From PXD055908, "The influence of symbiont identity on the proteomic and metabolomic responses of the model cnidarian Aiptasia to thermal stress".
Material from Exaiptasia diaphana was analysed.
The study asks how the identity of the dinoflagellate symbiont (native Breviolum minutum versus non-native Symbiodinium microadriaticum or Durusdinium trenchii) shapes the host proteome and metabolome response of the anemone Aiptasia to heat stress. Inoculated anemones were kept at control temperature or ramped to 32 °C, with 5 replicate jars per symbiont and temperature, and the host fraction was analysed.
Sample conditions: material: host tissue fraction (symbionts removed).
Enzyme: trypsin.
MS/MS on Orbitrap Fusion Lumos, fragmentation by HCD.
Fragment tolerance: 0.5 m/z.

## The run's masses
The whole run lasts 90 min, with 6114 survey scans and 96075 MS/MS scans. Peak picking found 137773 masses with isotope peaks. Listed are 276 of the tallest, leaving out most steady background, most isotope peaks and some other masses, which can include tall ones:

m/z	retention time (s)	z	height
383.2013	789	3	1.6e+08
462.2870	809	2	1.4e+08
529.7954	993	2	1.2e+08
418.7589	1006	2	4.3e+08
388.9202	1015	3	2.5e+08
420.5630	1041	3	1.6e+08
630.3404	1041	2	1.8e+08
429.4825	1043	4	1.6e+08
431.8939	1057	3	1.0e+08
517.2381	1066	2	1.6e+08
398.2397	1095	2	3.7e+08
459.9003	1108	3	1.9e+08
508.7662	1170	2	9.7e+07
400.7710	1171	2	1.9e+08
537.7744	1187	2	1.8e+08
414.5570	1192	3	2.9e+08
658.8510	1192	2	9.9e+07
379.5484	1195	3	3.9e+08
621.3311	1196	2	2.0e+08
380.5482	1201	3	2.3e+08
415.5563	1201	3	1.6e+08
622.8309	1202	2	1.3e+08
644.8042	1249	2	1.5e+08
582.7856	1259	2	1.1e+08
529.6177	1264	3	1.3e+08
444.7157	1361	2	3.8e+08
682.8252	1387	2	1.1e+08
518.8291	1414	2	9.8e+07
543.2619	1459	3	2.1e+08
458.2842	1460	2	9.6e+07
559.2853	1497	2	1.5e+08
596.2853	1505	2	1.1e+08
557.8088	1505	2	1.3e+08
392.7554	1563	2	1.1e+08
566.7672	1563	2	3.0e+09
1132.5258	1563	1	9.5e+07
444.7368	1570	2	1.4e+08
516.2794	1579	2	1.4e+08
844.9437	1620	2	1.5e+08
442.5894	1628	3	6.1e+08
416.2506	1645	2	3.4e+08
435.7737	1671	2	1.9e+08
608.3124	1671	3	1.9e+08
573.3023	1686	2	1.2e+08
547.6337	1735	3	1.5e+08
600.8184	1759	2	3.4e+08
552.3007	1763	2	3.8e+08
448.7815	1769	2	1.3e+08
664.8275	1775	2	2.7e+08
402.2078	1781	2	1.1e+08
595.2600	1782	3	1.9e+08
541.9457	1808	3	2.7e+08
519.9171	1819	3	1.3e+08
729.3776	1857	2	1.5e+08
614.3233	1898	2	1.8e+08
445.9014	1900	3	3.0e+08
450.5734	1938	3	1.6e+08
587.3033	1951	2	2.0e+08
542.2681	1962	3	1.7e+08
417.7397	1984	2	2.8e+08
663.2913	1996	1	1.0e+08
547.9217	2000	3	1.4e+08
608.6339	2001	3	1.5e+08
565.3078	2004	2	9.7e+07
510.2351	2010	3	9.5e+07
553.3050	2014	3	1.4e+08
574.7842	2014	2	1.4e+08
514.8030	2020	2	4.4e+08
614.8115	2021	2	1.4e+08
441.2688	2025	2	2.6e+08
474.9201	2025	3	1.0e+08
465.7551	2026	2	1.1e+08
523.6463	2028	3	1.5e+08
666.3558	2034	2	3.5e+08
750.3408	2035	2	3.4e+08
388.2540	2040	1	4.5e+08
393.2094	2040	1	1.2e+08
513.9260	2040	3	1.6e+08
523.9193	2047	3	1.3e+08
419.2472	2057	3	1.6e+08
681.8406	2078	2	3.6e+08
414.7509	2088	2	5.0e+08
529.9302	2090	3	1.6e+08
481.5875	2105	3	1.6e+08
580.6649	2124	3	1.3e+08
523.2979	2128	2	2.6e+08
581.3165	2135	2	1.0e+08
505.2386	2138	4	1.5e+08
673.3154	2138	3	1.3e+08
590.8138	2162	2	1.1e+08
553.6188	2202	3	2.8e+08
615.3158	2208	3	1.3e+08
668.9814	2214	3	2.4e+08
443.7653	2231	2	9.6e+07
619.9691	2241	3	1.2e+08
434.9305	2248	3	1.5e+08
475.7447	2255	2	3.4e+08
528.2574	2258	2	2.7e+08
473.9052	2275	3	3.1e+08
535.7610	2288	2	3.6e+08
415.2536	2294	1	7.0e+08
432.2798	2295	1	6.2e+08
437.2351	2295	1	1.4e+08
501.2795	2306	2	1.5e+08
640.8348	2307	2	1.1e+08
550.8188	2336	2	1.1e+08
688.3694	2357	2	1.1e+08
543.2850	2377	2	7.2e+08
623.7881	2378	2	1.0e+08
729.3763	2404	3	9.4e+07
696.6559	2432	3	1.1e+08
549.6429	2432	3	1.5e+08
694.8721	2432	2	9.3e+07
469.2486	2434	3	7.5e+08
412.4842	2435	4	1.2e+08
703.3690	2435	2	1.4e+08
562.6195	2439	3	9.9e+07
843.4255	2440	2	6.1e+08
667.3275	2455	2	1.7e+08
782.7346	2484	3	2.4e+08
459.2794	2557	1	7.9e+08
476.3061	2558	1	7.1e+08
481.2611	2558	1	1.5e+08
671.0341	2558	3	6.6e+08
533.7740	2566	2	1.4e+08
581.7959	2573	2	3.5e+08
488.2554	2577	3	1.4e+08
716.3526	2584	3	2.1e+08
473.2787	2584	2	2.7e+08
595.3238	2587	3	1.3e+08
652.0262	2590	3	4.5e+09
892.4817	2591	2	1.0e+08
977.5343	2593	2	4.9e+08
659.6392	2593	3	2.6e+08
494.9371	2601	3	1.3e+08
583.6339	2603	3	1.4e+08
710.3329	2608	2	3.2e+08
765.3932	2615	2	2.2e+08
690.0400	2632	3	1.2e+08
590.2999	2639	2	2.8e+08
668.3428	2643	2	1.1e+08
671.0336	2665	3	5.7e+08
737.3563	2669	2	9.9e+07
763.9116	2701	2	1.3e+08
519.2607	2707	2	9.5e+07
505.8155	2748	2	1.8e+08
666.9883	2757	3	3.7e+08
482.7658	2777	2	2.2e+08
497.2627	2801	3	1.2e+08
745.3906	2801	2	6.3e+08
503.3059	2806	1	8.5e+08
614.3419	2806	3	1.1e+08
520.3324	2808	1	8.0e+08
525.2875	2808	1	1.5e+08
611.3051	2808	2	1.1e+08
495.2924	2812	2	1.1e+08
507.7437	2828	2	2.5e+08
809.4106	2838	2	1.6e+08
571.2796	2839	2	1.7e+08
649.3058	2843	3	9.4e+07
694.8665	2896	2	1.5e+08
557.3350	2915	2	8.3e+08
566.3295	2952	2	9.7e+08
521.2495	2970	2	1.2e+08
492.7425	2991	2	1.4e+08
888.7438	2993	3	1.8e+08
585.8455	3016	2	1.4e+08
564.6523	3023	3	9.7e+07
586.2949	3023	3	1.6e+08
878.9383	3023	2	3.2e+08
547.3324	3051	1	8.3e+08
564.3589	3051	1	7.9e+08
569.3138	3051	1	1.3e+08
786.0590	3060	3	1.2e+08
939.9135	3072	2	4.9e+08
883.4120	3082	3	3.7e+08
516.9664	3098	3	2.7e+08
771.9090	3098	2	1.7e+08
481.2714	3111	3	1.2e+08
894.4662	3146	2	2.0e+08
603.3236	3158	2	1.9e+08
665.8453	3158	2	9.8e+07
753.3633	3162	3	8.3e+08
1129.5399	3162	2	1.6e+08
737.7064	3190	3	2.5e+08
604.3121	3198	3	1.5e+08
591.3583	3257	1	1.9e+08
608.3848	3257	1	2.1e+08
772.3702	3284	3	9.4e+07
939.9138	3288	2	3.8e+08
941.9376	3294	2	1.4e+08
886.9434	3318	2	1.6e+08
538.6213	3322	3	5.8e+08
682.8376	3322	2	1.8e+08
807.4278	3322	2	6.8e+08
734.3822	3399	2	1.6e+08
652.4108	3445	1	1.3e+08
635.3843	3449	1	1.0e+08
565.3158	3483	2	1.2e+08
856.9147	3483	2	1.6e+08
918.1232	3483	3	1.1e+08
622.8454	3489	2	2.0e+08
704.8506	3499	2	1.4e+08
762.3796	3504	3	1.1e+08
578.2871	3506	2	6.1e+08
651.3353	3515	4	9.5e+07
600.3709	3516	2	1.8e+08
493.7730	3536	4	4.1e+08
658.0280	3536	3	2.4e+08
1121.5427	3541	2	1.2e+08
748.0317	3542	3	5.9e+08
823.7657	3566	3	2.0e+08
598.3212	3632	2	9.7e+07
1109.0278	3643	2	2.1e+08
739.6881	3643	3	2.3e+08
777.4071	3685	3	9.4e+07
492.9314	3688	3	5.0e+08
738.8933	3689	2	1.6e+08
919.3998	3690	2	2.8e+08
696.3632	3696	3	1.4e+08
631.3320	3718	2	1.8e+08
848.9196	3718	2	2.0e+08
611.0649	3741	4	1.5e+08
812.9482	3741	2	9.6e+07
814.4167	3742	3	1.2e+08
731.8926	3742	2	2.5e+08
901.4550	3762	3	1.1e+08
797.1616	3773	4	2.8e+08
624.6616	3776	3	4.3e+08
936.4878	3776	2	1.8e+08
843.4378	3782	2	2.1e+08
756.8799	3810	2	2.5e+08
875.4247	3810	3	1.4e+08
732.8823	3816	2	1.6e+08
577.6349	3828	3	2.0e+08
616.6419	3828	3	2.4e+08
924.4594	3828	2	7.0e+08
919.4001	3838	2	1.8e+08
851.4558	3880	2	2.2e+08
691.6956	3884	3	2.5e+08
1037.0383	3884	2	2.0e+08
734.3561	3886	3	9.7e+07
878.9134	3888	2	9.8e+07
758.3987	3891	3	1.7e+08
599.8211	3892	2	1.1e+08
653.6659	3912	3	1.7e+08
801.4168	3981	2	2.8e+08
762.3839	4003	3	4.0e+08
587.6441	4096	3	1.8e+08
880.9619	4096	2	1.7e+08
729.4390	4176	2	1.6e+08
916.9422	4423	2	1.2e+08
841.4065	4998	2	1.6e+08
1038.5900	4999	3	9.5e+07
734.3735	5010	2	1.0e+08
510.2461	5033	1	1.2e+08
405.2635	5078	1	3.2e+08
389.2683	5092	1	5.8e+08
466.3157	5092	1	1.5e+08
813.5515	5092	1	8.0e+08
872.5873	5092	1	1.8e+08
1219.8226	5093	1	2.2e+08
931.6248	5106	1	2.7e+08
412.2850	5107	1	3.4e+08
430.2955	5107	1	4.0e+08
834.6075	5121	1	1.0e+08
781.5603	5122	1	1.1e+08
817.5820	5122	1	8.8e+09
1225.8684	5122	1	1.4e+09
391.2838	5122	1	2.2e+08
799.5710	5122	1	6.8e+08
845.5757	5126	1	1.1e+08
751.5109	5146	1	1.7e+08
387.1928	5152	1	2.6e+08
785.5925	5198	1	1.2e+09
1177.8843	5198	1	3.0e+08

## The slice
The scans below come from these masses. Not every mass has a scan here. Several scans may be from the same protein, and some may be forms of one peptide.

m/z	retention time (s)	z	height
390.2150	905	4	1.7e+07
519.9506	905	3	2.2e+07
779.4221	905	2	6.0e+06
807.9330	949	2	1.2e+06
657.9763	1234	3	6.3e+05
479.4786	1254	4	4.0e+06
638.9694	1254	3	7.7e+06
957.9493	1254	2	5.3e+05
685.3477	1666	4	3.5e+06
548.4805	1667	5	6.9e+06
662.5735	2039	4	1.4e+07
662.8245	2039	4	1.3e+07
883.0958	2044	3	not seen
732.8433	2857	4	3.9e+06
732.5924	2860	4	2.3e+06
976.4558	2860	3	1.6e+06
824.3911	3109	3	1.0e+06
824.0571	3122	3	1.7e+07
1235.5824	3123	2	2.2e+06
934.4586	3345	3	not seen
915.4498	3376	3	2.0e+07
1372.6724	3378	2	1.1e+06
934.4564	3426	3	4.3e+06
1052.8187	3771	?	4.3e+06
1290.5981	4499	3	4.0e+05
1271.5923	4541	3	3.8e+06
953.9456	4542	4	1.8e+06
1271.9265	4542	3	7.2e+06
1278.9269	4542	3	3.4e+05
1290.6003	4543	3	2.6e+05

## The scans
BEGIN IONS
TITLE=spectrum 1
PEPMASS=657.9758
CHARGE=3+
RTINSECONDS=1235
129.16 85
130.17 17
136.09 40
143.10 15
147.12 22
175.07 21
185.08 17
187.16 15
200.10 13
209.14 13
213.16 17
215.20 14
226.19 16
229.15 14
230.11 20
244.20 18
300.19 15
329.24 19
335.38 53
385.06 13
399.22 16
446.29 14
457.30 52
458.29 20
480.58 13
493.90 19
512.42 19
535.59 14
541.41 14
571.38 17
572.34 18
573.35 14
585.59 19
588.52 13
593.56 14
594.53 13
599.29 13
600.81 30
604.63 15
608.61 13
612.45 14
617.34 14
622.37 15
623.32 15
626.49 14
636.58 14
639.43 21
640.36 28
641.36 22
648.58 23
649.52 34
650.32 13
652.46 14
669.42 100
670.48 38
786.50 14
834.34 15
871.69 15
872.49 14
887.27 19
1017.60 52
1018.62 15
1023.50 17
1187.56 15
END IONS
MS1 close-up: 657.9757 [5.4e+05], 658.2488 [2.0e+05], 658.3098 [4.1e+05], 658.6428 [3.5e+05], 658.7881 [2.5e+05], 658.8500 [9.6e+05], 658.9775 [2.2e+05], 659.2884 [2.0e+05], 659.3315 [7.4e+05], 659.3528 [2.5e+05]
Plausible peptides:
1) DNGDGTH[+57.0215]TVSYVPDKPGR, possible
2) DNGD[+57.0215]GTHTVSYVPDKPGR, unlikely
Too few site-determining ions to place the modification firmly.
From: Calponin-homology (CH) domain-containing protein (A0A913WYH0), if the peptide is right
Fragment ions under the best match:
669.42 y6
335.38 y6++
457.30 y4
136.09 immonium Y
670.48 y6 13C
175.07 y1
230.11 b2
458.29 y4 13C
329.24 y3
512.42 b10-H2O++
572.34 y5
229.15 y4++

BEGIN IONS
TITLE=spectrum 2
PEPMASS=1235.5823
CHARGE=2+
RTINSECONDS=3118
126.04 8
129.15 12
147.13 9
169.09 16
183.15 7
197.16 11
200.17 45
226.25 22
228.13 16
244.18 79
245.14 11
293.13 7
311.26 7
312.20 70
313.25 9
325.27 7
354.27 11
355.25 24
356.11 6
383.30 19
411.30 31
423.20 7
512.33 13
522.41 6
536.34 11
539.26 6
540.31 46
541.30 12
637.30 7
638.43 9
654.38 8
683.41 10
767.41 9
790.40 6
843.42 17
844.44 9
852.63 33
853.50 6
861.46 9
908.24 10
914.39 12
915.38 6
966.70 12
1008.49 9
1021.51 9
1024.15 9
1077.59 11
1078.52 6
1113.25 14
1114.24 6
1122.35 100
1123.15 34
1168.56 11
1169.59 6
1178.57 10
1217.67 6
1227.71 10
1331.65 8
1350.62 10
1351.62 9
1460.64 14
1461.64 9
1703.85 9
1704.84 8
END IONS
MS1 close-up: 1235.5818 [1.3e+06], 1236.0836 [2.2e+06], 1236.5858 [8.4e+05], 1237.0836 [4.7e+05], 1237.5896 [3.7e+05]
Plausible peptides:
1) NIPVDVEPQKDGTYAC[+57.0215]FYEPK, confident
From: Calponin-homology (CH) domain-containing protein (A0A913WYH0)
Fragment ions:
1122.35 y19++
244.18 y2
200.17 a2
852.63 y14++
355.25 y3-H2O
226.25 y2-H2O
843.42 y6
228.13 b2
1460.64 y12-H2O
1113.25 y19-H2O++
129.15 y1-H2O
966.70 y16++
914.39 y7
536.34 y4
1077.59 y8
683.41 y5
1350.62 y11
1178.57 y9
638.43 b6
147.13 y1
1703.85 y14
1351.62 y11 13C
767.41 b7
1024.15 y17++
844.44 y6 13C
1704.84 y14 13C
325.27 b3
539.26 b5
1217.67 b11-H2O
522.41 b5-NH3
915.38 y7 13C
1078.52 y8 13C

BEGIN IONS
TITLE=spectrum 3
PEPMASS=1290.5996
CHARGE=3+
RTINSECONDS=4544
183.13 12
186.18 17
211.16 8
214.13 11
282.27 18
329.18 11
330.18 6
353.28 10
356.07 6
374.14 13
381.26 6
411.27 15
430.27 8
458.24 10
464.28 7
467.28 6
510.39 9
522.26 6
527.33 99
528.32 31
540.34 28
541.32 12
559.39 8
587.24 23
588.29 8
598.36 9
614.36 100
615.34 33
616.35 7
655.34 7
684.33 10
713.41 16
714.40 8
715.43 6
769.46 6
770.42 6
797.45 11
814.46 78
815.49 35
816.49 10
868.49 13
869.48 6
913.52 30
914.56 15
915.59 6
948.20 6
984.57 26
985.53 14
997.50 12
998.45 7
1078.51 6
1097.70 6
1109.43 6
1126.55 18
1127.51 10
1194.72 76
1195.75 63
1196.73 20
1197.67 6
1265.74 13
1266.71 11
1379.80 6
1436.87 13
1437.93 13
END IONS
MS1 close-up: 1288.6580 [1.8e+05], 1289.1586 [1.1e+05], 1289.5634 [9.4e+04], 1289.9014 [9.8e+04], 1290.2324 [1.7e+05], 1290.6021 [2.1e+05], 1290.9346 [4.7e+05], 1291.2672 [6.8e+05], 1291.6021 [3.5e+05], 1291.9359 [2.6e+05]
Plausible peptides:
1) [+57.0215]-GVDEEPLAEEPVEFLC[+57.0215]DC[+57.0215]SEAGNAPLAVTVSPPTGR, likely
From: Calponin-homology (CH) domain-containing protein (A0A913WYH0), if the peptide is right
Fragment ions:
614.36 y6
527.33 y5
814.46 y8
1194.72 y12
1195.75 y12 13C
815.49 y8 13C
615.34 y6 13C
528.32 y5 13C
913.52 y9
984.57 y10
587.24 b5
1126.55 b10
186.18 a2
713.41 y7
914.56 y9 13C
985.53 y10 13C
868.49 b8
1436.87 y15
1265.74 y13
997.50 b9
797.45 b7 or y8-NH3
329.18 b3
1266.71 y13 13C
214.13 b2
458.24 b4
1127.51 b10 13C
684.33 b6
510.39 y5-NH3
714.40 y7 13C
588.29 b5 13C
430.27 y4
998.45 b9 13C
869.48 b8 13C
769.46 a7
1379.80 y14
1097.70 y11

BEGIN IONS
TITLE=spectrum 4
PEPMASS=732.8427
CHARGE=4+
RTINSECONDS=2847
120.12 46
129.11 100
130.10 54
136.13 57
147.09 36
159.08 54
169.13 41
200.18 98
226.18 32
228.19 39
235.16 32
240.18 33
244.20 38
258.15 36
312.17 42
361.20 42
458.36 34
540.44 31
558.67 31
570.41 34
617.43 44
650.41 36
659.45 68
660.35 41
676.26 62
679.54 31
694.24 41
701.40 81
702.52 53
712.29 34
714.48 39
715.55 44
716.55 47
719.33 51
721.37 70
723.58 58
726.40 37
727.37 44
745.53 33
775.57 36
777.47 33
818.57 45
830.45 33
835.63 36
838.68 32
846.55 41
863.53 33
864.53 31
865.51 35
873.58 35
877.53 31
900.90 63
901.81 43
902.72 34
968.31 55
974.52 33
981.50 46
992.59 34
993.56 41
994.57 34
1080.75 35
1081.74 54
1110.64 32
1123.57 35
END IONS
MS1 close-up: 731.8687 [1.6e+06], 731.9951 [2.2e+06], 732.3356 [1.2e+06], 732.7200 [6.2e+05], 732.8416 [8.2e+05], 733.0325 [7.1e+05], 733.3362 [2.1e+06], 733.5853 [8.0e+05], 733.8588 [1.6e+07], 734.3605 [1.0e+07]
Plausible peptides:
1) NIPVDVEPQKDGTYAC[+57.0215]FYEPKDEGR selected as M+1, confident
From: Calponin-homology (CH) domain-containing protein (A0A913WYH0)
Fragment ions:
200.18 a2
701.40 y6
136.13 immonium Y
968.31 y16++ or b17++
120.12 immonium F
818.57 y13++
361.20 y3
993.56 y8
228.19 b2
992.59 b9
830.45 y7

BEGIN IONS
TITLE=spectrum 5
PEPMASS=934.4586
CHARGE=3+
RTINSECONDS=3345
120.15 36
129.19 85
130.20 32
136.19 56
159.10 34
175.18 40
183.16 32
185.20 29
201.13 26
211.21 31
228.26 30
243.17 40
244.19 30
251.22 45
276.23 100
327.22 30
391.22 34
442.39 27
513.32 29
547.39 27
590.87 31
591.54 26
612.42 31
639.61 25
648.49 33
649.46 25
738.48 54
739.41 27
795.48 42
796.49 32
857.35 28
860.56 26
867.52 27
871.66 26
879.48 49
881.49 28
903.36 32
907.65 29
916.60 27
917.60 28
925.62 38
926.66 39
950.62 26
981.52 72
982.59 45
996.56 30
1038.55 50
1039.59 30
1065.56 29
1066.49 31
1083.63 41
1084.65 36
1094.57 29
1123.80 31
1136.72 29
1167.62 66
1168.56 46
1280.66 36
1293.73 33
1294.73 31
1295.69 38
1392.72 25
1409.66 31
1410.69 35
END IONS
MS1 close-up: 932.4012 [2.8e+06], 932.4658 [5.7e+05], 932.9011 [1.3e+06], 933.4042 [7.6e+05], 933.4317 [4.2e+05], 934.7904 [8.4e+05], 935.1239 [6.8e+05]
Plausible peptides:
1) VKVDGLGPDDSPIVNQE[+57.0215]NEFTVDTR, possible
2) VKVDGLGPDDSPIVNQENE[+57.0215]FTVDTR, unlikely
3) VKVDGLGPDDSPIVNQENEFTVD[+57.0215]TR, unlikely
Too few site-determining ions to place the modification firmly.
From: Calponin-homology (CH) domain-containing protein (A0A913WYH0), if the peptide is right
Fragment ions under the best match:
276.23 y2
981.52 y8
1167.62 y9
738.48 y6
1168.56 y9 13C
982.59 y8 13C
1083.63 b11
175.18 y1
1295.69 y10
120.15 immonium F
391.22 y3
648.49 y10++
1293.73 b13
903.36 y15++
612.42 b6
590.87 b12++
1409.66 y11
1294.73 b13 13C
211.21 b2-NH3
996.56 b10
228.26 b2
327.22 b3
1065.56 b11-H2O
881.49 b9
442.39 b4
739.41 y6 13C
867.52 y7
1392.72 b14

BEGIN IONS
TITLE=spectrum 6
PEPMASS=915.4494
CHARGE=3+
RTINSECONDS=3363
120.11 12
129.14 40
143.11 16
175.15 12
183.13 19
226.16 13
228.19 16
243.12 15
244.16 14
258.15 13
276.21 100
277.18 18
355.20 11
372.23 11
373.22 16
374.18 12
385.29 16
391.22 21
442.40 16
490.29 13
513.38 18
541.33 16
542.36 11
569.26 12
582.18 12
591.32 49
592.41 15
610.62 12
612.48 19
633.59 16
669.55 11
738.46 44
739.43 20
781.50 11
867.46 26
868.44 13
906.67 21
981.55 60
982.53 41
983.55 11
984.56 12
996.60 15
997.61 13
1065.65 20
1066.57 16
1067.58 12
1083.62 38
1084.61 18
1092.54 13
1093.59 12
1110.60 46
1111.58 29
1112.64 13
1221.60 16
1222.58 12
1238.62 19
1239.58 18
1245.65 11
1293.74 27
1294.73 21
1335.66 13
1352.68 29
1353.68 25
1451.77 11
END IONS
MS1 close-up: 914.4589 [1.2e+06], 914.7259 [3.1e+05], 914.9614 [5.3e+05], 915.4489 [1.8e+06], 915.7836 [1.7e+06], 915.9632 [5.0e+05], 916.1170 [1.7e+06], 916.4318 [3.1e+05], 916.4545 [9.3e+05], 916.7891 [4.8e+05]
Plausible peptides:
1) VKVDGLGPDDSPIVNQENEFTVDTR, confident
From: Calponin-homology (CH) domain-containing protein (A0A913WYH0)
Fragment ions:
276.21 y2
981.55 y8
591.32 y5
1110.60 y9
738.46 y6
982.53 y8 13C
1083.62 b11
1111.58 y9 13C
1352.68 y11
1293.74 b13
867.46 y7
1353.68 y11 13C
1294.73 b13 13C
391.22 y3
1065.65 b11-H2O
739.43 y6 13C
612.48 b6
1238.62 y10
1239.58 y10 13C
1084.61 b11 13C
373.22 y3-H2O
1221.60 y10-NH3
228.19 b2
442.40 b4
996.60 b10
592.41 y5 13C
490.29 y4
868.44 y7 13C
1092.54 y9-H2O
1335.66 y11-NH3
120.11 immonium F
175.15 y1
1222.58 y10-NH3 13C
669.55 b7
1451.77 y12

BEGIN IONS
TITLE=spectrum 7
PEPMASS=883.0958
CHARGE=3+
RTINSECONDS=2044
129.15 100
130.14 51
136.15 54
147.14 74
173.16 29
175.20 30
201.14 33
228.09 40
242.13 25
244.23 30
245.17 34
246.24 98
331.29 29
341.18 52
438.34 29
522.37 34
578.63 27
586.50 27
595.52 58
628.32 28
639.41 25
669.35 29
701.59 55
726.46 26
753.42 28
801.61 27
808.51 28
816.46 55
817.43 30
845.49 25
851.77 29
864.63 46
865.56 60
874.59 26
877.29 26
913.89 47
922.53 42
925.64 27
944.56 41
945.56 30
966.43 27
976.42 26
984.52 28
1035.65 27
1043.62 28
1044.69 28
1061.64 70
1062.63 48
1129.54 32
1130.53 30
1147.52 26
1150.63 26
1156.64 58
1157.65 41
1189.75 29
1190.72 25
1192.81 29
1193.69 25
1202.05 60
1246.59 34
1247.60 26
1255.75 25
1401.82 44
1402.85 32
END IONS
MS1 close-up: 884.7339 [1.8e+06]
Plausible peptides:
1) DNGDGTHTVSYVPDKPGRYNIDVK, probable
From: Calponin-homology (CH) domain-containing protein (A0A913WYH0)
Fragment ions:
129.15 y1-H2O
246.24 y2
147.14 y1
1061.64 y9
1202.05 b22++
595.52 y10++
701.59 y12++
136.15 immonium Y
1062.63 y9 13C
1401.82 y12
1246.59 b12
1129.54 b11-H2O
1402.85 y12 13C
1192.81 b22-H2O++
669.35 a7
1189.75 y10
1043.62 y9-H2O
984.52 b10
1035.65 y18-H2O++
801.61 b22+++
925.64 y16++
966.43 b10-H2O
976.42 y17++
1147.52 b11
1247.60 b12 13C
877.29 parent-H2O+++
1190.72 y10 13C

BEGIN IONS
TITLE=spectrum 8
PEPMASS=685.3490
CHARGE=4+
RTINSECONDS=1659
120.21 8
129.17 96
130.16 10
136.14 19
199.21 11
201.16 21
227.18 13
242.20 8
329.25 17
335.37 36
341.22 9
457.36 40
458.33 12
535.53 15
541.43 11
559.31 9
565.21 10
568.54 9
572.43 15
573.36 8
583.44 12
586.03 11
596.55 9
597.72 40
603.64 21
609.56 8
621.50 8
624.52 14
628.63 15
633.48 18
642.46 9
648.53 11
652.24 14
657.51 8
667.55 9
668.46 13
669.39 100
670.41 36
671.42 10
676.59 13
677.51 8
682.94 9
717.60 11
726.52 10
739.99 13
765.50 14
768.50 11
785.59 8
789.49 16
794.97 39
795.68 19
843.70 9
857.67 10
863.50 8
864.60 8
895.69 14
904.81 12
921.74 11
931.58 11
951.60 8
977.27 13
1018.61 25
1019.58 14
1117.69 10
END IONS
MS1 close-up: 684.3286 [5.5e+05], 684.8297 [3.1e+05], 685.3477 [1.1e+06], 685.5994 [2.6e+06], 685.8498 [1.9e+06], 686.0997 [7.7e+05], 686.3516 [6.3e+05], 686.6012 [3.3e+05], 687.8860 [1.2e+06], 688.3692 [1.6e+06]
Plausible peptides:
1) DIKPEIKDNGDGTHTVSYVPDKPGR, confident
From: Calponin-homology (CH) domain-containing protein (A0A913WYH0)
Fragment ions:
669.39 y6
457.36 y4
794.97 y22+++
335.37 y6++
670.41 y6 13C
1018.61 y9
201.16 a2
136.14 immonium Y
329.25 y3
572.43 y5
1019.58 y9 13C
895.69 b17-H2O++
668.46 a6
458.33 y4 13C
583.44 b5
904.81 b17++
768.50 y7
931.58 y8
1117.69 y10
843.70 y16++

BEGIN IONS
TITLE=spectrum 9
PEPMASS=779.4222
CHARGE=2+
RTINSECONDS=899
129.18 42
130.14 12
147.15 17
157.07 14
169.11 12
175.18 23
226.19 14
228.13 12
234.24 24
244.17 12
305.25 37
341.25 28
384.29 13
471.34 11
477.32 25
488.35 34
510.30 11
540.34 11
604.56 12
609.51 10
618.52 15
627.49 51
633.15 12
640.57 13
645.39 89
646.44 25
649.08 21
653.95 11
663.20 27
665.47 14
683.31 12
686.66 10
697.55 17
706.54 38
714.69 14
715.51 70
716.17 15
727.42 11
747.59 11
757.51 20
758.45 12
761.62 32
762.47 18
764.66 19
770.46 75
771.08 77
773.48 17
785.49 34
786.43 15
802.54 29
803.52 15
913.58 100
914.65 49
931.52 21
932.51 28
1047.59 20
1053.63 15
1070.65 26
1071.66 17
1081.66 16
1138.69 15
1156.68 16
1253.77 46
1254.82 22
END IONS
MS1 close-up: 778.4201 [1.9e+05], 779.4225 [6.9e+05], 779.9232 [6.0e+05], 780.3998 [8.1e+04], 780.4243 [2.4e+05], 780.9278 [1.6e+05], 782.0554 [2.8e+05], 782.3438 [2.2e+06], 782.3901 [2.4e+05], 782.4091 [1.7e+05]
Plausible peptides:
1) SPFRPTVKPAGDASK, confident
From: Calponin-homology (CH) domain-containing protein (A0A913WYH0)
Fragment ions:
913.58 b8
645.39 y7
770.46 parent-H2O++
627.49 b12++
914.65 b8 13C
1253.77 b12
129.18 y1-H2O
706.54 b14++
305.25 y3
785.49 b7
488.35 b4
1070.65 y11
477.32 y5
646.44 y7 13C
234.24 y2
1254.82 b12 13C
757.51 a7
773.48 y8
1071.66 y11 13C
147.15 y1
1081.66 b10
786.43 b7 13C
1053.63 y11-NH3 or a10
1138.69 b11
157.07 a2
471.34 b4-NH3

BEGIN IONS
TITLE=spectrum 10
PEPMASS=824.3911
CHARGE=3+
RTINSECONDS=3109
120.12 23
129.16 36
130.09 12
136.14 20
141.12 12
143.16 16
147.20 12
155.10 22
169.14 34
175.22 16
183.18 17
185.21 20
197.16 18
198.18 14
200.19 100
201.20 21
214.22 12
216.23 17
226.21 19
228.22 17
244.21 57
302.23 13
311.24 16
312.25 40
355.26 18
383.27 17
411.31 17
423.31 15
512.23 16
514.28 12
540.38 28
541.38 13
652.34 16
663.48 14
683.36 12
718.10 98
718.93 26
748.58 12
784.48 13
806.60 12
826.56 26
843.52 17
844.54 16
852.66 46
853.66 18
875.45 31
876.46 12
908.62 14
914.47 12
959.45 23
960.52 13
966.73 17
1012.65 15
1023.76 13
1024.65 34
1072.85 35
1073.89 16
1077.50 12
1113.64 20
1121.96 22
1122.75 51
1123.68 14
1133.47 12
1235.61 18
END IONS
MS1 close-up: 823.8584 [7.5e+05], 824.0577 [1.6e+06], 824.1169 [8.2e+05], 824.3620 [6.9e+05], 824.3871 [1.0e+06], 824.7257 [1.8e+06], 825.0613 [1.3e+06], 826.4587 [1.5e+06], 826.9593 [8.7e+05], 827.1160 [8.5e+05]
Plausible peptides:
1) NIPVDVEPQKDGTYAC[+57.0215]FYEPK selected as M+1, confident
From: Calponin-homology (CH) domain-containing protein (A0A913WYH0)
Fragment ions:
200.19 a2
244.21 y2
852.66 y14++
129.16 y1-H2O
120.12 immonium F
1121.96 y19++
136.14 immonium Y
226.21 y2-H2O
355.26 y3-H2O
1235.61 y10 or b11
966.73 y16++
228.22 b2
843.52 y6
147.20 y1
914.47 y7
683.36 y5
748.58 y19+++
1077.50 y8

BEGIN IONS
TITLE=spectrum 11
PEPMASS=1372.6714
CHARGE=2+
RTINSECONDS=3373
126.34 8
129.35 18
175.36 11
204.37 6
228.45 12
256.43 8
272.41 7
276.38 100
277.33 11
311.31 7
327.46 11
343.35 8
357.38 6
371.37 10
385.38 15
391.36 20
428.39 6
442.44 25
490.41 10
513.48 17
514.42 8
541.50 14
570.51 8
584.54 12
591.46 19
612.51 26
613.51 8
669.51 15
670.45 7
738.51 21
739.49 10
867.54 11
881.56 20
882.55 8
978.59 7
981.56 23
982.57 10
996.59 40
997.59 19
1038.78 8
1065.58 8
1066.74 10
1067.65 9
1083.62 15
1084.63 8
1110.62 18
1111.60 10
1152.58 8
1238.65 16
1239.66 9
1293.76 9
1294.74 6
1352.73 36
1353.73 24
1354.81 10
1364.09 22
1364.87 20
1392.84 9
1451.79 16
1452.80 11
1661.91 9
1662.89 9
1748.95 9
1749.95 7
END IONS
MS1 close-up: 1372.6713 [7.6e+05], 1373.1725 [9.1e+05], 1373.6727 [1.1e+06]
The same neutral mass as scan 6, in a different charge state and at about the same time. Shared peaks include scan 6's y5, y6, y7, y8, y9, y10, y11 and y12.
Plausible peptides:
1) VKVDGLGPDDSPIVNQENEFTVDTR, confident
From: Calponin-homology (CH) domain-containing protein (A0A913WYH0)
Fragment ions:
276.38 y2
996.59 b10
1352.73 y11
612.51 b6
442.44 b4
1353.73 y11 13C
981.56 y8
1364.09 parent-H2O++
738.51 y6
391.36 y3
881.56 b9
591.46 y5
997.59 b10 13C
1110.62 y9
1451.79 y12
1238.65 y10
1083.62 b11
669.51 b7
228.45 b2
584.54 a6
867.54 y7
1452.80 y12 13C
327.46 b3
175.36 y1
1066.74 b11-NH3
982.57 y8 13C
739.49 y6 13C
490.41 y4
1111.60 y9 13C
1293.76 b13
1748.95 y15
1067.65 b11-NH3 13C
1661.91 y14
1392.84 b14
1662.89 y14 13C
1239.66 y10 13C
882.55 b9 13C
1084.63 b11 13C
613.51 b6 13C
1065.58 b11-H2O
1038.78 y18++
670.45 b7 13C
978.59 b10-H2O
1749.95 y15 13C
1294.74 b13 13C

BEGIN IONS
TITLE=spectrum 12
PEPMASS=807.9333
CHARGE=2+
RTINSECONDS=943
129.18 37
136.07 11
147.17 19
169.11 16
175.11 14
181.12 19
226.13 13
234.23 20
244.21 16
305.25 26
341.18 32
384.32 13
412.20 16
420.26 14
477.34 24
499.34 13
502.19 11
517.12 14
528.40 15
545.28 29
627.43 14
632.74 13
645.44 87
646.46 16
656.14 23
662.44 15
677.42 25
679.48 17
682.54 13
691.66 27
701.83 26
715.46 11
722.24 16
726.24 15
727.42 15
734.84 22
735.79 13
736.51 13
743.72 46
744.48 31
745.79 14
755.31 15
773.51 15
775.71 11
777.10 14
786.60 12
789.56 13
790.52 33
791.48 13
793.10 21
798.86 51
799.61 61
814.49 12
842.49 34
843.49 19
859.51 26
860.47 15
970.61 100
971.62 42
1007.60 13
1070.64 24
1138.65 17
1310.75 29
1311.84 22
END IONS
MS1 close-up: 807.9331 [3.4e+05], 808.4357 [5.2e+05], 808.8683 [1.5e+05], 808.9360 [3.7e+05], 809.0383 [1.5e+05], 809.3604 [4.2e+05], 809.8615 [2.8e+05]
Relative to scan 9, the neutral mass is about 57.02 Da heavier. Shared peaks include that scan's y1, y2, y3, y5, y7, y8 and y11. Moved by the same mass: that scan's b4 to 545.28, b7 to 842.49, b8 to 970.61, b10 to 1138.65, b12 to 1310.75.
Plausible peptides:
1) [+57.0215]-SPFRPTVKPAGDASK, likely
From: Calponin-homology (CH) domain-containing protein (A0A913WYH0), if the peptide is right
Fragment ions:
970.61 b8
645.44 y7
798.86 parent-H2O++
971.62 b8 13C
129.18 y1-H2O
842.49 b7
1310.75 b12
545.28 b4
305.25 y3
477.34 y5
1070.64 y11
1311.84 b12 13C
234.23 y2
843.49 b7 13C
147.17 y1
1138.65 b10
646.46 y7 13C
773.51 y8
528.40 b4-NH3
420.26 y4
814.49 a7
715.46 a6

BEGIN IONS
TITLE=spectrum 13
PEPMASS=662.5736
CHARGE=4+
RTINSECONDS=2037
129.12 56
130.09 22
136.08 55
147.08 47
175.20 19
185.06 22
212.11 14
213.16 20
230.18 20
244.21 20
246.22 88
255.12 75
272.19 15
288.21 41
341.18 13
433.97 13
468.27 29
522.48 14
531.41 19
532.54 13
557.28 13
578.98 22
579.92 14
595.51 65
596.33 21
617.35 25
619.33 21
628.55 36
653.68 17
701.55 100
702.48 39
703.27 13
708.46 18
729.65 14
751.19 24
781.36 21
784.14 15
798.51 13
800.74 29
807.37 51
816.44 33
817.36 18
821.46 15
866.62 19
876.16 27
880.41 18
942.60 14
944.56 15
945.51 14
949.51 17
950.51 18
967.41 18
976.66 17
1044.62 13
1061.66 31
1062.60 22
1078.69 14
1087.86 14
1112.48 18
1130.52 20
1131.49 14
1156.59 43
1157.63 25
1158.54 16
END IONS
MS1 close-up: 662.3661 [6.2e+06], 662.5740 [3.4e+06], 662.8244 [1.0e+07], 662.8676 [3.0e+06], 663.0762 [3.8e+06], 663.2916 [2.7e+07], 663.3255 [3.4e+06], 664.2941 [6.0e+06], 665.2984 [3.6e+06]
The same neutral mass as scan 7, at another charge and at about the same time. Shared peaks include scan 7's y1, y2, y9, y10++ and y12++.
Plausible peptides:
1) DNGDGTHTVSYVPDKPGRYNIDVK, probable
From: Calponin-homology (CH) domain-containing protein (A0A913WYH0)
Fragment ions:
701.55 y12++
246.22 y2
595.51 y10++
129.12 y1-H2O
136.08 immonium Y
147.08 y1
1061.66 y9
468.27 y12+++
876.16 y15++
751.19 y13++ or y6
1062.60 y9 13C
781.36 b8-NH3
1130.52 b11-NH3
230.18 b2
531.41 y9++
880.41 b9-NH3
1087.86 b20++
1131.49 b11-NH3 13C
1078.69 b20-H2O++
212.11 b2-H2O
1044.62 y18++ or y9-NH3

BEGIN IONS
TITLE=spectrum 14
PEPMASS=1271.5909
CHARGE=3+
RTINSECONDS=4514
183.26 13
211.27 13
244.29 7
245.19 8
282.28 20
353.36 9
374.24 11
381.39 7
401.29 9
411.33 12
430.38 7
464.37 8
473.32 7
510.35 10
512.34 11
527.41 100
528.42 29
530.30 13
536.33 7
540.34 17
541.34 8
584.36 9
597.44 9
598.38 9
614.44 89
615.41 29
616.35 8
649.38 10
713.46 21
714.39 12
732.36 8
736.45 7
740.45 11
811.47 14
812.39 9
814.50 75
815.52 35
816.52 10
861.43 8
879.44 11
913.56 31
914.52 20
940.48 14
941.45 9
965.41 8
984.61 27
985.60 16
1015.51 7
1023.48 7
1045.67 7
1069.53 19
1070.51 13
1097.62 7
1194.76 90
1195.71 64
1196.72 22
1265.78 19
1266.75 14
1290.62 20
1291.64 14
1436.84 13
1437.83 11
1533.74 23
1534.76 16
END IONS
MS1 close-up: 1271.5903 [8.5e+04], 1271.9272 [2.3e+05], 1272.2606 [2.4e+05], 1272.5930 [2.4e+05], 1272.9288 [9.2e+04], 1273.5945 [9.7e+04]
Plausible peptides:
1) GVDEEPLAEEPVEFLC[+57.0215]DC[+57.0215]SEAGNAPLAVTVSPPTGR, probable
From: Calponin-homology (CH) domain-containing protein (A0A913WYH0)
Fragment ions:
527.41 y5
1194.76 y12
614.44 y6
814.50 y8
1195.71 y12 13C
815.52 y8 13C
913.56 y9
615.41 y6 13C
528.42 y5 13C
984.61 y10
713.46 y7
914.52 y9 13C
1069.53 b10
985.60 y10 13C
811.47 b8
940.48 b9
1070.51 b10 13C
530.30 b5
1436.84 y15
714.39 y7 13C
1437.83 y15 13C
512.34 b5-H2O
740.45 b7
510.35 y5-NH3
812.39 b8 13C
941.45 b9 13C
401.29 b4
244.29 a3
430.38 y4
1097.62 y11
1045.67 b18++

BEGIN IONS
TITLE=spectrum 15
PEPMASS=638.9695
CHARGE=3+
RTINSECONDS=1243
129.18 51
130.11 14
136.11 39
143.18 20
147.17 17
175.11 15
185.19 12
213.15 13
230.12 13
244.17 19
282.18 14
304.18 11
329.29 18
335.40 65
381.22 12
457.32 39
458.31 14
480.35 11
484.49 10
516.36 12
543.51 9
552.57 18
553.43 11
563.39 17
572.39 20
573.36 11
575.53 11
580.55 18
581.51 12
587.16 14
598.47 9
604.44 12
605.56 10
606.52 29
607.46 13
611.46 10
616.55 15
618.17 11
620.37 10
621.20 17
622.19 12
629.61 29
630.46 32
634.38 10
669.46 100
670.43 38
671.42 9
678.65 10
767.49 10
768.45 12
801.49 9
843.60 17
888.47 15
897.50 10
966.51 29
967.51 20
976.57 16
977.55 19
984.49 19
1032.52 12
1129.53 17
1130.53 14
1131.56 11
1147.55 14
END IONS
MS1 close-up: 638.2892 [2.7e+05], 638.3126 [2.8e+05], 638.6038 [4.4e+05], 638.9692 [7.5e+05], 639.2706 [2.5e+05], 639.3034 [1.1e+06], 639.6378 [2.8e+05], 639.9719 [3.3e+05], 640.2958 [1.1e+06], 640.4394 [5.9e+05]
Compared with scan 13, this peptide measures about 732.38 Da lighter. Shared peaks include that scan's b2. Shifted by that mass, divided by the ion's charge: scan 13's y9 to 329.29 (y3 here), y12++ to 335.40 (y6++ here).
Plausible peptides:
1) DNGDGTHTVSYVPDKPGR, confident
From: Calponin-homology (CH) domain-containing protein (A0A913WYH0)
Fragment ions:
669.46 y6
335.40 y6++
457.32 y4
136.11 immonium Y
670.43 y6 13C
966.51 b10-H2O
572.39 y5
967.51 b10-H2O 13C
984.49 b10
329.29 y3
1129.53 b11-H2O
843.60 y16++
175.11 y1
458.31 y4 13C
1130.53 b11-H2O 13C
1147.55 b11
230.12 b2
213.15 b2-NH3
768.45 y7
678.65 y12++
897.50 b9

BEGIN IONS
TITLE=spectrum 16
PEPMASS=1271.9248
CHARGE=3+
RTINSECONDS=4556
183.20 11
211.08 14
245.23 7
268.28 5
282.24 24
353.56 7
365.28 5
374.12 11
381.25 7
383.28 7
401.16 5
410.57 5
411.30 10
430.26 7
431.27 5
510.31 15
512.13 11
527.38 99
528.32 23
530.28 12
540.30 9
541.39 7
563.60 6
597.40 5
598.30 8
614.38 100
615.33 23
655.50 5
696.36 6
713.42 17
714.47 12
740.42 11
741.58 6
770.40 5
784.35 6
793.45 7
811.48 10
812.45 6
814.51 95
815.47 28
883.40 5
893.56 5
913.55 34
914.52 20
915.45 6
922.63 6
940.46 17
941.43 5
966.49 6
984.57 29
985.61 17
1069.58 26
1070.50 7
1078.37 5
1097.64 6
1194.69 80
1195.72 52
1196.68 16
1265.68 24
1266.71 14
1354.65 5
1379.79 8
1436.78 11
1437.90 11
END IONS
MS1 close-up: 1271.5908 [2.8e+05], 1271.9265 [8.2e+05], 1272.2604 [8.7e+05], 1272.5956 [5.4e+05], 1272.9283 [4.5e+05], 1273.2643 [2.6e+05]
Plausible peptides:
1) GVDEEPLAEEPVEFLC[+57.0215]DC[+57.0215]SEAGNAPLAVTVSPPTGR selected as M+1, confident
From: Calponin-homology (CH) domain-containing protein (A0A913WYH0)
Fragment ions:
614.38 y6
527.38 y5
814.51 y8
1194.69 y12
1195.72 y12 13C
913.55 y9
984.57 y10
815.47 y8 13C
1069.58 b10
615.33 y6 13C
528.32 y5 13C
914.52 y9 13C
985.61 y10 13C
713.42 y7
940.46 b9
510.31 y5-NH3
530.28 b5
1436.78 y15
740.42 b7
811.48 b8
1379.79 y14
793.45 b8-H2O
430.26 y4
1070.50 b10 13C
383.28 b4-H2O
1097.64 y11
696.36 y7-NH3
812.45 b8 13C
966.49 y10-H2O
741.58 b7 13C
401.16 b4
941.43 b9 13C
597.40 y6-NH3

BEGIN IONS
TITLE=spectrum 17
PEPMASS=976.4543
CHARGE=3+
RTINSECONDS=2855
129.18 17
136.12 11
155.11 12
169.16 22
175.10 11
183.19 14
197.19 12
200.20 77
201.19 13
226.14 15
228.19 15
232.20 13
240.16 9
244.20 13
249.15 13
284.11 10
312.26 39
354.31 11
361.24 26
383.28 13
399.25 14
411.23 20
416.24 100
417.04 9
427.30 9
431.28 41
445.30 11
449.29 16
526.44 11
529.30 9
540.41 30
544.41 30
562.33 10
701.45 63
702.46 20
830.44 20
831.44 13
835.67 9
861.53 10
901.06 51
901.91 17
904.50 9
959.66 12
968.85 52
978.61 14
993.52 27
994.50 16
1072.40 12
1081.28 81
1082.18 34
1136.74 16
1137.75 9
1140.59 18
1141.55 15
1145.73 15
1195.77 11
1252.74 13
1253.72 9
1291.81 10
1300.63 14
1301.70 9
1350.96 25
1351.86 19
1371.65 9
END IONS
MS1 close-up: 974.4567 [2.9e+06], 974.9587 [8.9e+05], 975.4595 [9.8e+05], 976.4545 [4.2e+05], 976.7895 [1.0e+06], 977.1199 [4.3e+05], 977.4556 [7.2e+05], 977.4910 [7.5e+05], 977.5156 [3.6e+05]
Against scan 2, this peptide measures about 457.19 Da heavier. Recurring here: that scan's b2. Shifted by that mass: scan 2's y2 to 701.45 (y6 here), y4 to 993.52 (y8 here), y5 to 1140.59 (y9 here), y6 to 1300.63 (y10 here), y7 to 1371.65 (y11 here).
Plausible peptides:
1) NIPVDVEPQKDGTYAC[+57.0215]FYEPKDEGR, confident
From: Calponin-homology (CH) domain-containing protein (A0A913WYH0)
Fragment ions:
1081.28 y18++
200.20 a2
701.45 y6
968.85 y16++
901.06 y23+++
993.52 y8
361.24 y3
1350.96 y23++
702.46 y6 13C
830.44 y7
1140.59 y9
1136.74 y19-H2O++
994.50 y8 13C
1141.55 y9 13C
228.19 b2
1145.73 y19++
1300.63 y10
232.20 y2
1252.74 y21++
831.44 y7 13C
136.12 immonium Y
175.10 y1
835.67 y21+++
1301.70 y10 13C
1371.65 y11
904.50 y15++

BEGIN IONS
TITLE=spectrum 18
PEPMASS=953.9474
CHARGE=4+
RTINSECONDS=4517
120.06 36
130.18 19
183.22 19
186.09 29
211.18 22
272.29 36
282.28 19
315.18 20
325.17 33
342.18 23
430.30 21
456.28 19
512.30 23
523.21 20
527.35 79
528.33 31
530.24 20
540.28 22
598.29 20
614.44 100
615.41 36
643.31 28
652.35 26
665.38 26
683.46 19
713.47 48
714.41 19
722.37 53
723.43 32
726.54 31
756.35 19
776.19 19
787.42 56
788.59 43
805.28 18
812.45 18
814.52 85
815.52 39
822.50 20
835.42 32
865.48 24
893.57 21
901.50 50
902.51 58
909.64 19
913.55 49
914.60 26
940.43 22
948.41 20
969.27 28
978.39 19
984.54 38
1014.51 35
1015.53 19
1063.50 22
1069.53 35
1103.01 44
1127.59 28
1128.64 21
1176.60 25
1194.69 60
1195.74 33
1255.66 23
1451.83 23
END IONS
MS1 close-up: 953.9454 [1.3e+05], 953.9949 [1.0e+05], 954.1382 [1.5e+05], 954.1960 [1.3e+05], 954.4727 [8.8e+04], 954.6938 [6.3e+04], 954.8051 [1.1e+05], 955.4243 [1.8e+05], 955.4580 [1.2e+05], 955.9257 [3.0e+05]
Same neutral mass as scan 14, at another charge and at about the same time. Shared peaks include that scan's y4, y5, y6, y7, y8, y9, y10 and y12.
Plausible peptides:
1) GVDEEPLAEEPVEFLC[+57.0215]DC[+57.0215]SEAGNAPLAVTVSPPTGR, probable
From: Calponin-homology (CH) domain-containing protein (A0A913WYH0)
Fragment ions:
614.44 y6
814.52 y8
527.35 y5
1194.69 y12
722.37 b7-H2O
913.55 y9
713.47 y7
815.52 y8 13C
984.54 y10
120.06 immonium F
272.29 b3
615.41 y6 13C
1069.53 b10
1195.74 y12 13C
723.43 b7-H2O 13C
528.33 y5 13C
1127.59 y22-H2O++
914.60 y9 13C
512.30 b5-H2O
940.43 b9
430.30 y4
315.18 y3-H2O
530.24 b5
714.41 y7 13C

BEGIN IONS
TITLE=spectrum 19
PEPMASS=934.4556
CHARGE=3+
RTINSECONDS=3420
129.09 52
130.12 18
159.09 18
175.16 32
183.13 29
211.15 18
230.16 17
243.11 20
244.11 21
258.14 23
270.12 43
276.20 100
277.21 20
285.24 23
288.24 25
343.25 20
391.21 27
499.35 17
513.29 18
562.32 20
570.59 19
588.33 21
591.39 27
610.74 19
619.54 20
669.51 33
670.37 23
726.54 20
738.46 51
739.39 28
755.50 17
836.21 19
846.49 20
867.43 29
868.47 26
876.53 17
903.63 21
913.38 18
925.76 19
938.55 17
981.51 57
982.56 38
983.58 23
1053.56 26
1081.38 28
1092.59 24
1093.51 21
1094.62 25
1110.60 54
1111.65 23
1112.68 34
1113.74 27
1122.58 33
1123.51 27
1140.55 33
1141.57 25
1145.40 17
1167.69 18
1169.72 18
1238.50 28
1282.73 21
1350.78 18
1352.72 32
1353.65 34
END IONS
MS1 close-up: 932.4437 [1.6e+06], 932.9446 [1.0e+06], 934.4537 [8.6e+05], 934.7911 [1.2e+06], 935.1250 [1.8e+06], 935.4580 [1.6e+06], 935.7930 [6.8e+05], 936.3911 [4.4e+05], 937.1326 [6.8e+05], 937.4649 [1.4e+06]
Plausible peptides:
1) [+57.0215]-VKVDGLGPDDSPIVNQENEFTVDTR, possible
2) VKVD[+57.0215]GLGPDDSPIVNQENEFTVDTR, unlikely
3) VK[+57.0215]VDGLGPDDSPIVNQENEFTVDTR, unlikely
4) VKVDGLGPD[+57.0215]DSPIVNQENEFTVDTR, unlikely
Too few site-determining ions to place the modification firmly.
From: Calponin-homology (CH) domain-containing protein (A0A913WYH0), if the peptide is right
Fragment ions under the best match:
276.20 y2
981.51 y8
1110.60 y9
129.09 a1
738.46 y6
982.56 y8 13C
1140.55 b11
1122.58 b11-H2O
669.51 b6
175.16 y1
1352.72 y11
867.43 y7
739.39 y6 13C
1238.50 y10
1123.51 b11-H2O 13C
391.21 y3
591.39 y5
1053.56 b10
1141.57 b11 13C
1092.59 y9-H2O
1111.65 y9 13C
285.24 b2
619.54 b12++
846.49 b16++
726.54 y12++ or b7
1350.78 b13
499.35 b4
938.55 b9

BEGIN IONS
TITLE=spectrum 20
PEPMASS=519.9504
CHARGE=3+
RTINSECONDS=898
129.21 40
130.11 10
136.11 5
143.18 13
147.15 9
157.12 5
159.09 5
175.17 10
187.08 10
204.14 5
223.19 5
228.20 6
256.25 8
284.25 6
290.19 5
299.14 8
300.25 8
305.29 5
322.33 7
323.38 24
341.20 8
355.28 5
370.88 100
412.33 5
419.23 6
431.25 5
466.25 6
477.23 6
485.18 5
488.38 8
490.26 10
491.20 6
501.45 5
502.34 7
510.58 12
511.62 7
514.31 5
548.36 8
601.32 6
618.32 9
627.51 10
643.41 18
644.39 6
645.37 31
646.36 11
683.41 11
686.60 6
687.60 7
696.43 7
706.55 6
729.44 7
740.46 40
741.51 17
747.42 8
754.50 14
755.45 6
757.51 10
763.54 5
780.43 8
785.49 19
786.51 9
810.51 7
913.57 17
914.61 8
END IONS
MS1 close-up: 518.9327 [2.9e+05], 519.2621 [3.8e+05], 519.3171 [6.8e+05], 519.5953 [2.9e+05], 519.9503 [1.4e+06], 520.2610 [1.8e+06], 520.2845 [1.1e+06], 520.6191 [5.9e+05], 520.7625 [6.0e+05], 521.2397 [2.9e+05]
The same neutral mass as scan 9, at another charge and at about the same time. Shared peaks include that scan's b7, b8, b12++, b14++, y1, y3, y5 and y7.
Plausible peptides:
1) SPFRPTVKPAGDASK, confident
From: Calponin-homology (CH) domain-containing protein (A0A913WYH0)
Fragment ions:
129.21 y1-H2O
645.37 y7
323.38 y7++
785.49 b7
913.57 b8
646.36 y7 13C
627.51 b12++
147.15 y1
786.51 b7 13C
618.32 b12-H2O++
914.61 b8 13C
548.36 y6
488.38 b4
687.60 y13++
686.60 b6
706.55 b14++
477.23 y5
305.29 y3
157.12 a2

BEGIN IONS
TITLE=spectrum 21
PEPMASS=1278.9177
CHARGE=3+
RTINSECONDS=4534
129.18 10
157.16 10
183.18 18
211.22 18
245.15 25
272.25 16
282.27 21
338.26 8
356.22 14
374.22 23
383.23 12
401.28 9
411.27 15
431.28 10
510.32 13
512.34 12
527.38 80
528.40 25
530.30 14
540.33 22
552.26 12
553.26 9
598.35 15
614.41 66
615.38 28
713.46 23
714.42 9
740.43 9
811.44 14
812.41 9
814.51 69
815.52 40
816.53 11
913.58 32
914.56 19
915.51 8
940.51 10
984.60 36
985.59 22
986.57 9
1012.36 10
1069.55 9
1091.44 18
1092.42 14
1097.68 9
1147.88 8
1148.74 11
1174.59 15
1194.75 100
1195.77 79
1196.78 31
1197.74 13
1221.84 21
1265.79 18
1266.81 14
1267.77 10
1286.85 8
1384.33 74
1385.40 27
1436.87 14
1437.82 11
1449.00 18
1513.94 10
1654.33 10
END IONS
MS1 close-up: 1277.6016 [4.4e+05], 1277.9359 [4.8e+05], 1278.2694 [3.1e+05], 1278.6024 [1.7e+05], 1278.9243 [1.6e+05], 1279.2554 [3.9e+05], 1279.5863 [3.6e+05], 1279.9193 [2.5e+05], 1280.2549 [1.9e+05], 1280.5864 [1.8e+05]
Relative to scan 18, this peptide measures about 21.97 Da heavier. The peaks in common include that scan's b10, y5, y6, y7, y8, y9, y10 and y12.
Plausible peptides:
1) GVDEEPLAEEPVEFLC[+57.0215]DC[+57.0215]SEAGNAPLAVTVSPPTGR, carrying a sodium ion in place of a proton (+21.982 Da) at an undetermined site, probable
From: Calponin-homology (CH) domain-containing protein (A0A913WYH0)
Fragment ions:
1194.75 y12
527.38 y5
1195.77 y12 13C
814.51 y8
614.41 y6
815.52 y8 13C
984.60 y10
913.58 y9
615.38 y6 13C
528.40 y5 13C
713.46 y7
985.59 y10 13C
914.56 y9 13C
1091.44 y21++
1265.79 y13
272.25 b3
1266.81 y13 13C
1436.87 y15
530.30 b5
811.44 b8
510.32 y5-NH3
383.23 b4-H2O
512.34 b5-H2O
1437.82 y15 13C
940.51 b9
157.16 b2
129.18 a2
714.42 y7 13C
1097.68 y11
1069.55 b10
401.28 b4
740.43 b7
812.41 b8 13C
1147.88 y22++

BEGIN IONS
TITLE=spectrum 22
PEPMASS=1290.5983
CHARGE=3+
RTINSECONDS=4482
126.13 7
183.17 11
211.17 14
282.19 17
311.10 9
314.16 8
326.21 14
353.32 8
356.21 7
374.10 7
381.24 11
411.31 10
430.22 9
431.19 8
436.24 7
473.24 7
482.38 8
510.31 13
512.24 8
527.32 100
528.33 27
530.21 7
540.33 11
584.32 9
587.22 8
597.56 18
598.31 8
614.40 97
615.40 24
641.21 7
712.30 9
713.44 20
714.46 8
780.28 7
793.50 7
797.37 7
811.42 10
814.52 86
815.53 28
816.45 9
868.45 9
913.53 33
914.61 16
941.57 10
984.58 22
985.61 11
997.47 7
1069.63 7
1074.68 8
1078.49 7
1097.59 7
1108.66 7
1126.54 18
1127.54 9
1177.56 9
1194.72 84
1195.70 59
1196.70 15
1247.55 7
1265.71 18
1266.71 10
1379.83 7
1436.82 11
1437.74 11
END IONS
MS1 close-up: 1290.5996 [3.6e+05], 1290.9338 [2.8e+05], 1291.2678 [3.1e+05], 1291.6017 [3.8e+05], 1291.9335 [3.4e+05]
Plausible peptides: unknown

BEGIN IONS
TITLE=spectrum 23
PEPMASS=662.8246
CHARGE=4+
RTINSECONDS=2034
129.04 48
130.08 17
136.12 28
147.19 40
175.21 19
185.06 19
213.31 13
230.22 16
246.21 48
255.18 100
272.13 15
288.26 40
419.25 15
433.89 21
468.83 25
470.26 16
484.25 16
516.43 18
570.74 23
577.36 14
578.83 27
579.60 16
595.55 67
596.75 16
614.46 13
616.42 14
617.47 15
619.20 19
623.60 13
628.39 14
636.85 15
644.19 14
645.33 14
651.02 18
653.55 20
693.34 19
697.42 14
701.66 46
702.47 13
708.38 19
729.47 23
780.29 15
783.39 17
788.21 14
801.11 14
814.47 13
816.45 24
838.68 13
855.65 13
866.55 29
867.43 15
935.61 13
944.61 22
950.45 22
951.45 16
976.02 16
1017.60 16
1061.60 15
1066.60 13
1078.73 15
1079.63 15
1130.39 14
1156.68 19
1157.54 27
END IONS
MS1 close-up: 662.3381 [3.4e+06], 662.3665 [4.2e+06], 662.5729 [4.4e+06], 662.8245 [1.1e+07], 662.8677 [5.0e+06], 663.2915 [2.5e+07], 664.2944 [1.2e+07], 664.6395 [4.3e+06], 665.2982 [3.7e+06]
Plausible peptides:
1) DNGDGTHTVSYVPDKPGRYNIDVK selected as M+1, probable
From: Calponin-homology (CH) domain-containing protein (A0A913WYH0)
Fragment ions:
595.55 y10++
129.04 y1-H2O
246.21 y2
701.66 y12++
147.19 y1
136.12 immonium Y
230.22 b2 or b5++
976.02 y17++
1078.73 b20-H2O++
780.29 b8-H2O
1061.60 y9
697.42 b7
1130.39 b11-NH3

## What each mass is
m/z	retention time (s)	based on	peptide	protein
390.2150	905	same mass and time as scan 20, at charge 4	SPFRPTVKPAGDASK	Calponin-homology (CH) domain-containing protein (A0A913WYH0)
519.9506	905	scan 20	SPFRPTVKPAGDASK	Calponin-homology (CH) domain-containing protein (A0A913WYH0)
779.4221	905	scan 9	SPFRPTVKPAGDASK	Calponin-homology (CH) domain-containing protein (A0A913WYH0)
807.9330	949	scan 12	[+57.0215]-SPFRPTVKPAGDASK (uncertain)	Calponin-homology (CH) domain-containing protein (A0A913WYH0), if the peptide is right
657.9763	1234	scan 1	DNGDGTH[+57.0215]TVSYVPDKPGR (uncertain)	Calponin-homology (CH) domain-containing protein (A0A913WYH0), if the peptide is right
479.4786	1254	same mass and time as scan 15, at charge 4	DNGDGTHTVSYVPDKPGR	Calponin-homology (CH) domain-containing protein (A0A913WYH0)
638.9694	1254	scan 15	DNGDGTHTVSYVPDKPGR	Calponin-homology (CH) domain-containing protein (A0A913WYH0)
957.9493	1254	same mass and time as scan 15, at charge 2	DNGDGTHTVSYVPDKPGR	Calponin-homology (CH) domain-containing protein (A0A913WYH0)
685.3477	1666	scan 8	DIKPEIKDNGDGTHTVSYVPDKPGR	Calponin-homology (CH) domain-containing protein (A0A913WYH0)
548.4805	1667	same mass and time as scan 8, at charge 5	DIKPEIKDNGDGTHTVSYVPDKPGR	Calponin-homology (CH) domain-containing protein (A0A913WYH0)
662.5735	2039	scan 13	DNGDGTHTVSYVPDKPGRYNIDVK	Calponin-homology (CH) domain-containing protein (A0A913WYH0)
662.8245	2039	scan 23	DNGDGTHTVSYVPDKPGRYNIDVK selected as M+1	Calponin-homology (CH) domain-containing protein (A0A913WYH0)
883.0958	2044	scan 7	DNGDGTHTVSYVPDKPGRYNIDVK	Calponin-homology (CH) domain-containing protein (A0A913WYH0)
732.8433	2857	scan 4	NIPVDVEPQKDGTYAC[+57.0215]FYEPKDEGR selected as M+1	Calponin-homology (CH) domain-containing protein (A0A913WYH0)
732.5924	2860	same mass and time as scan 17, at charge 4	NIPVDVEPQKDGTYAC[+57.0215]FYEPKDEGR	Calponin-homology (CH) domain-containing protein (A0A913WYH0)
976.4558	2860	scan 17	NIPVDVEPQKDGTYAC[+57.0215]FYEPKDEGR	Calponin-homology (CH) domain-containing protein (A0A913WYH0)
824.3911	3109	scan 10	NIPVDVEPQKDGTYAC[+57.0215]FYEPK selected as M+1	Calponin-homology (CH) domain-containing protein (A0A913WYH0)
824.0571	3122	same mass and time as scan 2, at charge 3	NIPVDVEPQKDGTYAC[+57.0215]FYEPK	Calponin-homology (CH) domain-containing protein (A0A913WYH0)
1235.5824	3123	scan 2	NIPVDVEPQKDGTYAC[+57.0215]FYEPK	Calponin-homology (CH) domain-containing protein (A0A913WYH0)
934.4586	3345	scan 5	VKVDGLGPDDSPIVNQE[+57.0215]NEFTVDTR (uncertain)	Calponin-homology (CH) domain-containing protein (A0A913WYH0), if the peptide is right
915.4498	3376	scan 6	VKVDGLGPDDSPIVNQENEFTVDTR	Calponin-homology (CH) domain-containing protein (A0A913WYH0)
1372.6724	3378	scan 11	VKVDGLGPDDSPIVNQENEFTVDTR	Calponin-homology (CH) domain-containing protein (A0A913WYH0)
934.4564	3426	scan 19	[+57.0215]-VKVDGLGPDDSPIVNQENEFTVDTR (only a guess)	Calponin-homology (CH) domain-containing protein (A0A913WYH0), if the peptide is right
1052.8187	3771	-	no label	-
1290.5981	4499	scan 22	no label	-
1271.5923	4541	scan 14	GVDEEPLAEEPVEFLC[+57.0215]DC[+57.0215]SEAGNAPLAVTVSPPTGR	Calponin-homology (CH) domain-containing protein (A0A913WYH0)
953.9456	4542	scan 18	GVDEEPLAEEPVEFLC[+57.0215]DC[+57.0215]SEAGNAPLAVTVSPPTGR	Calponin-homology (CH) domain-containing protein (A0A913WYH0)
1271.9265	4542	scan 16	GVDEEPLAEEPVEFLC[+57.0215]DC[+57.0215]SEAGNAPLAVTVSPPTGR selected as M+1	Calponin-homology (CH) domain-containing protein (A0A913WYH0)
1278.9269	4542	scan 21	GVDEEPLAEEPVEFLC[+57.0215]DC[+57.0215]SEAGNAPLAVTVSPPTGR, carrying a sodium ion in place of a proton (+21.982 Da) at an undetermined site	Calponin-homology (CH) domain-containing protein (A0A913WYH0)
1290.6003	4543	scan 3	[+57.0215]-GVDEEPLAEEPVEFLC[+57.0215]DC[+57.0215]SEAGNAPLAVTVSPPTGR (uncertain)	Calponin-homology (CH) domain-containing protein (A0A913WYH0), if the peptide is right

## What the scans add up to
- Scans 2, 4, 6, 7, 8, 9, 10, 11, 13, 14, 15, 16, 17, 18, 20, 21 and 23: 8 peptides of Calponin-homology (CH) domain-containing protein (A0A913WYH0). These scans cover residues 1642-1708, 1717-1756 and 1774-1798 of its 3233 residues. Scans 1, 3, 5, 12 and 19 may belong here too.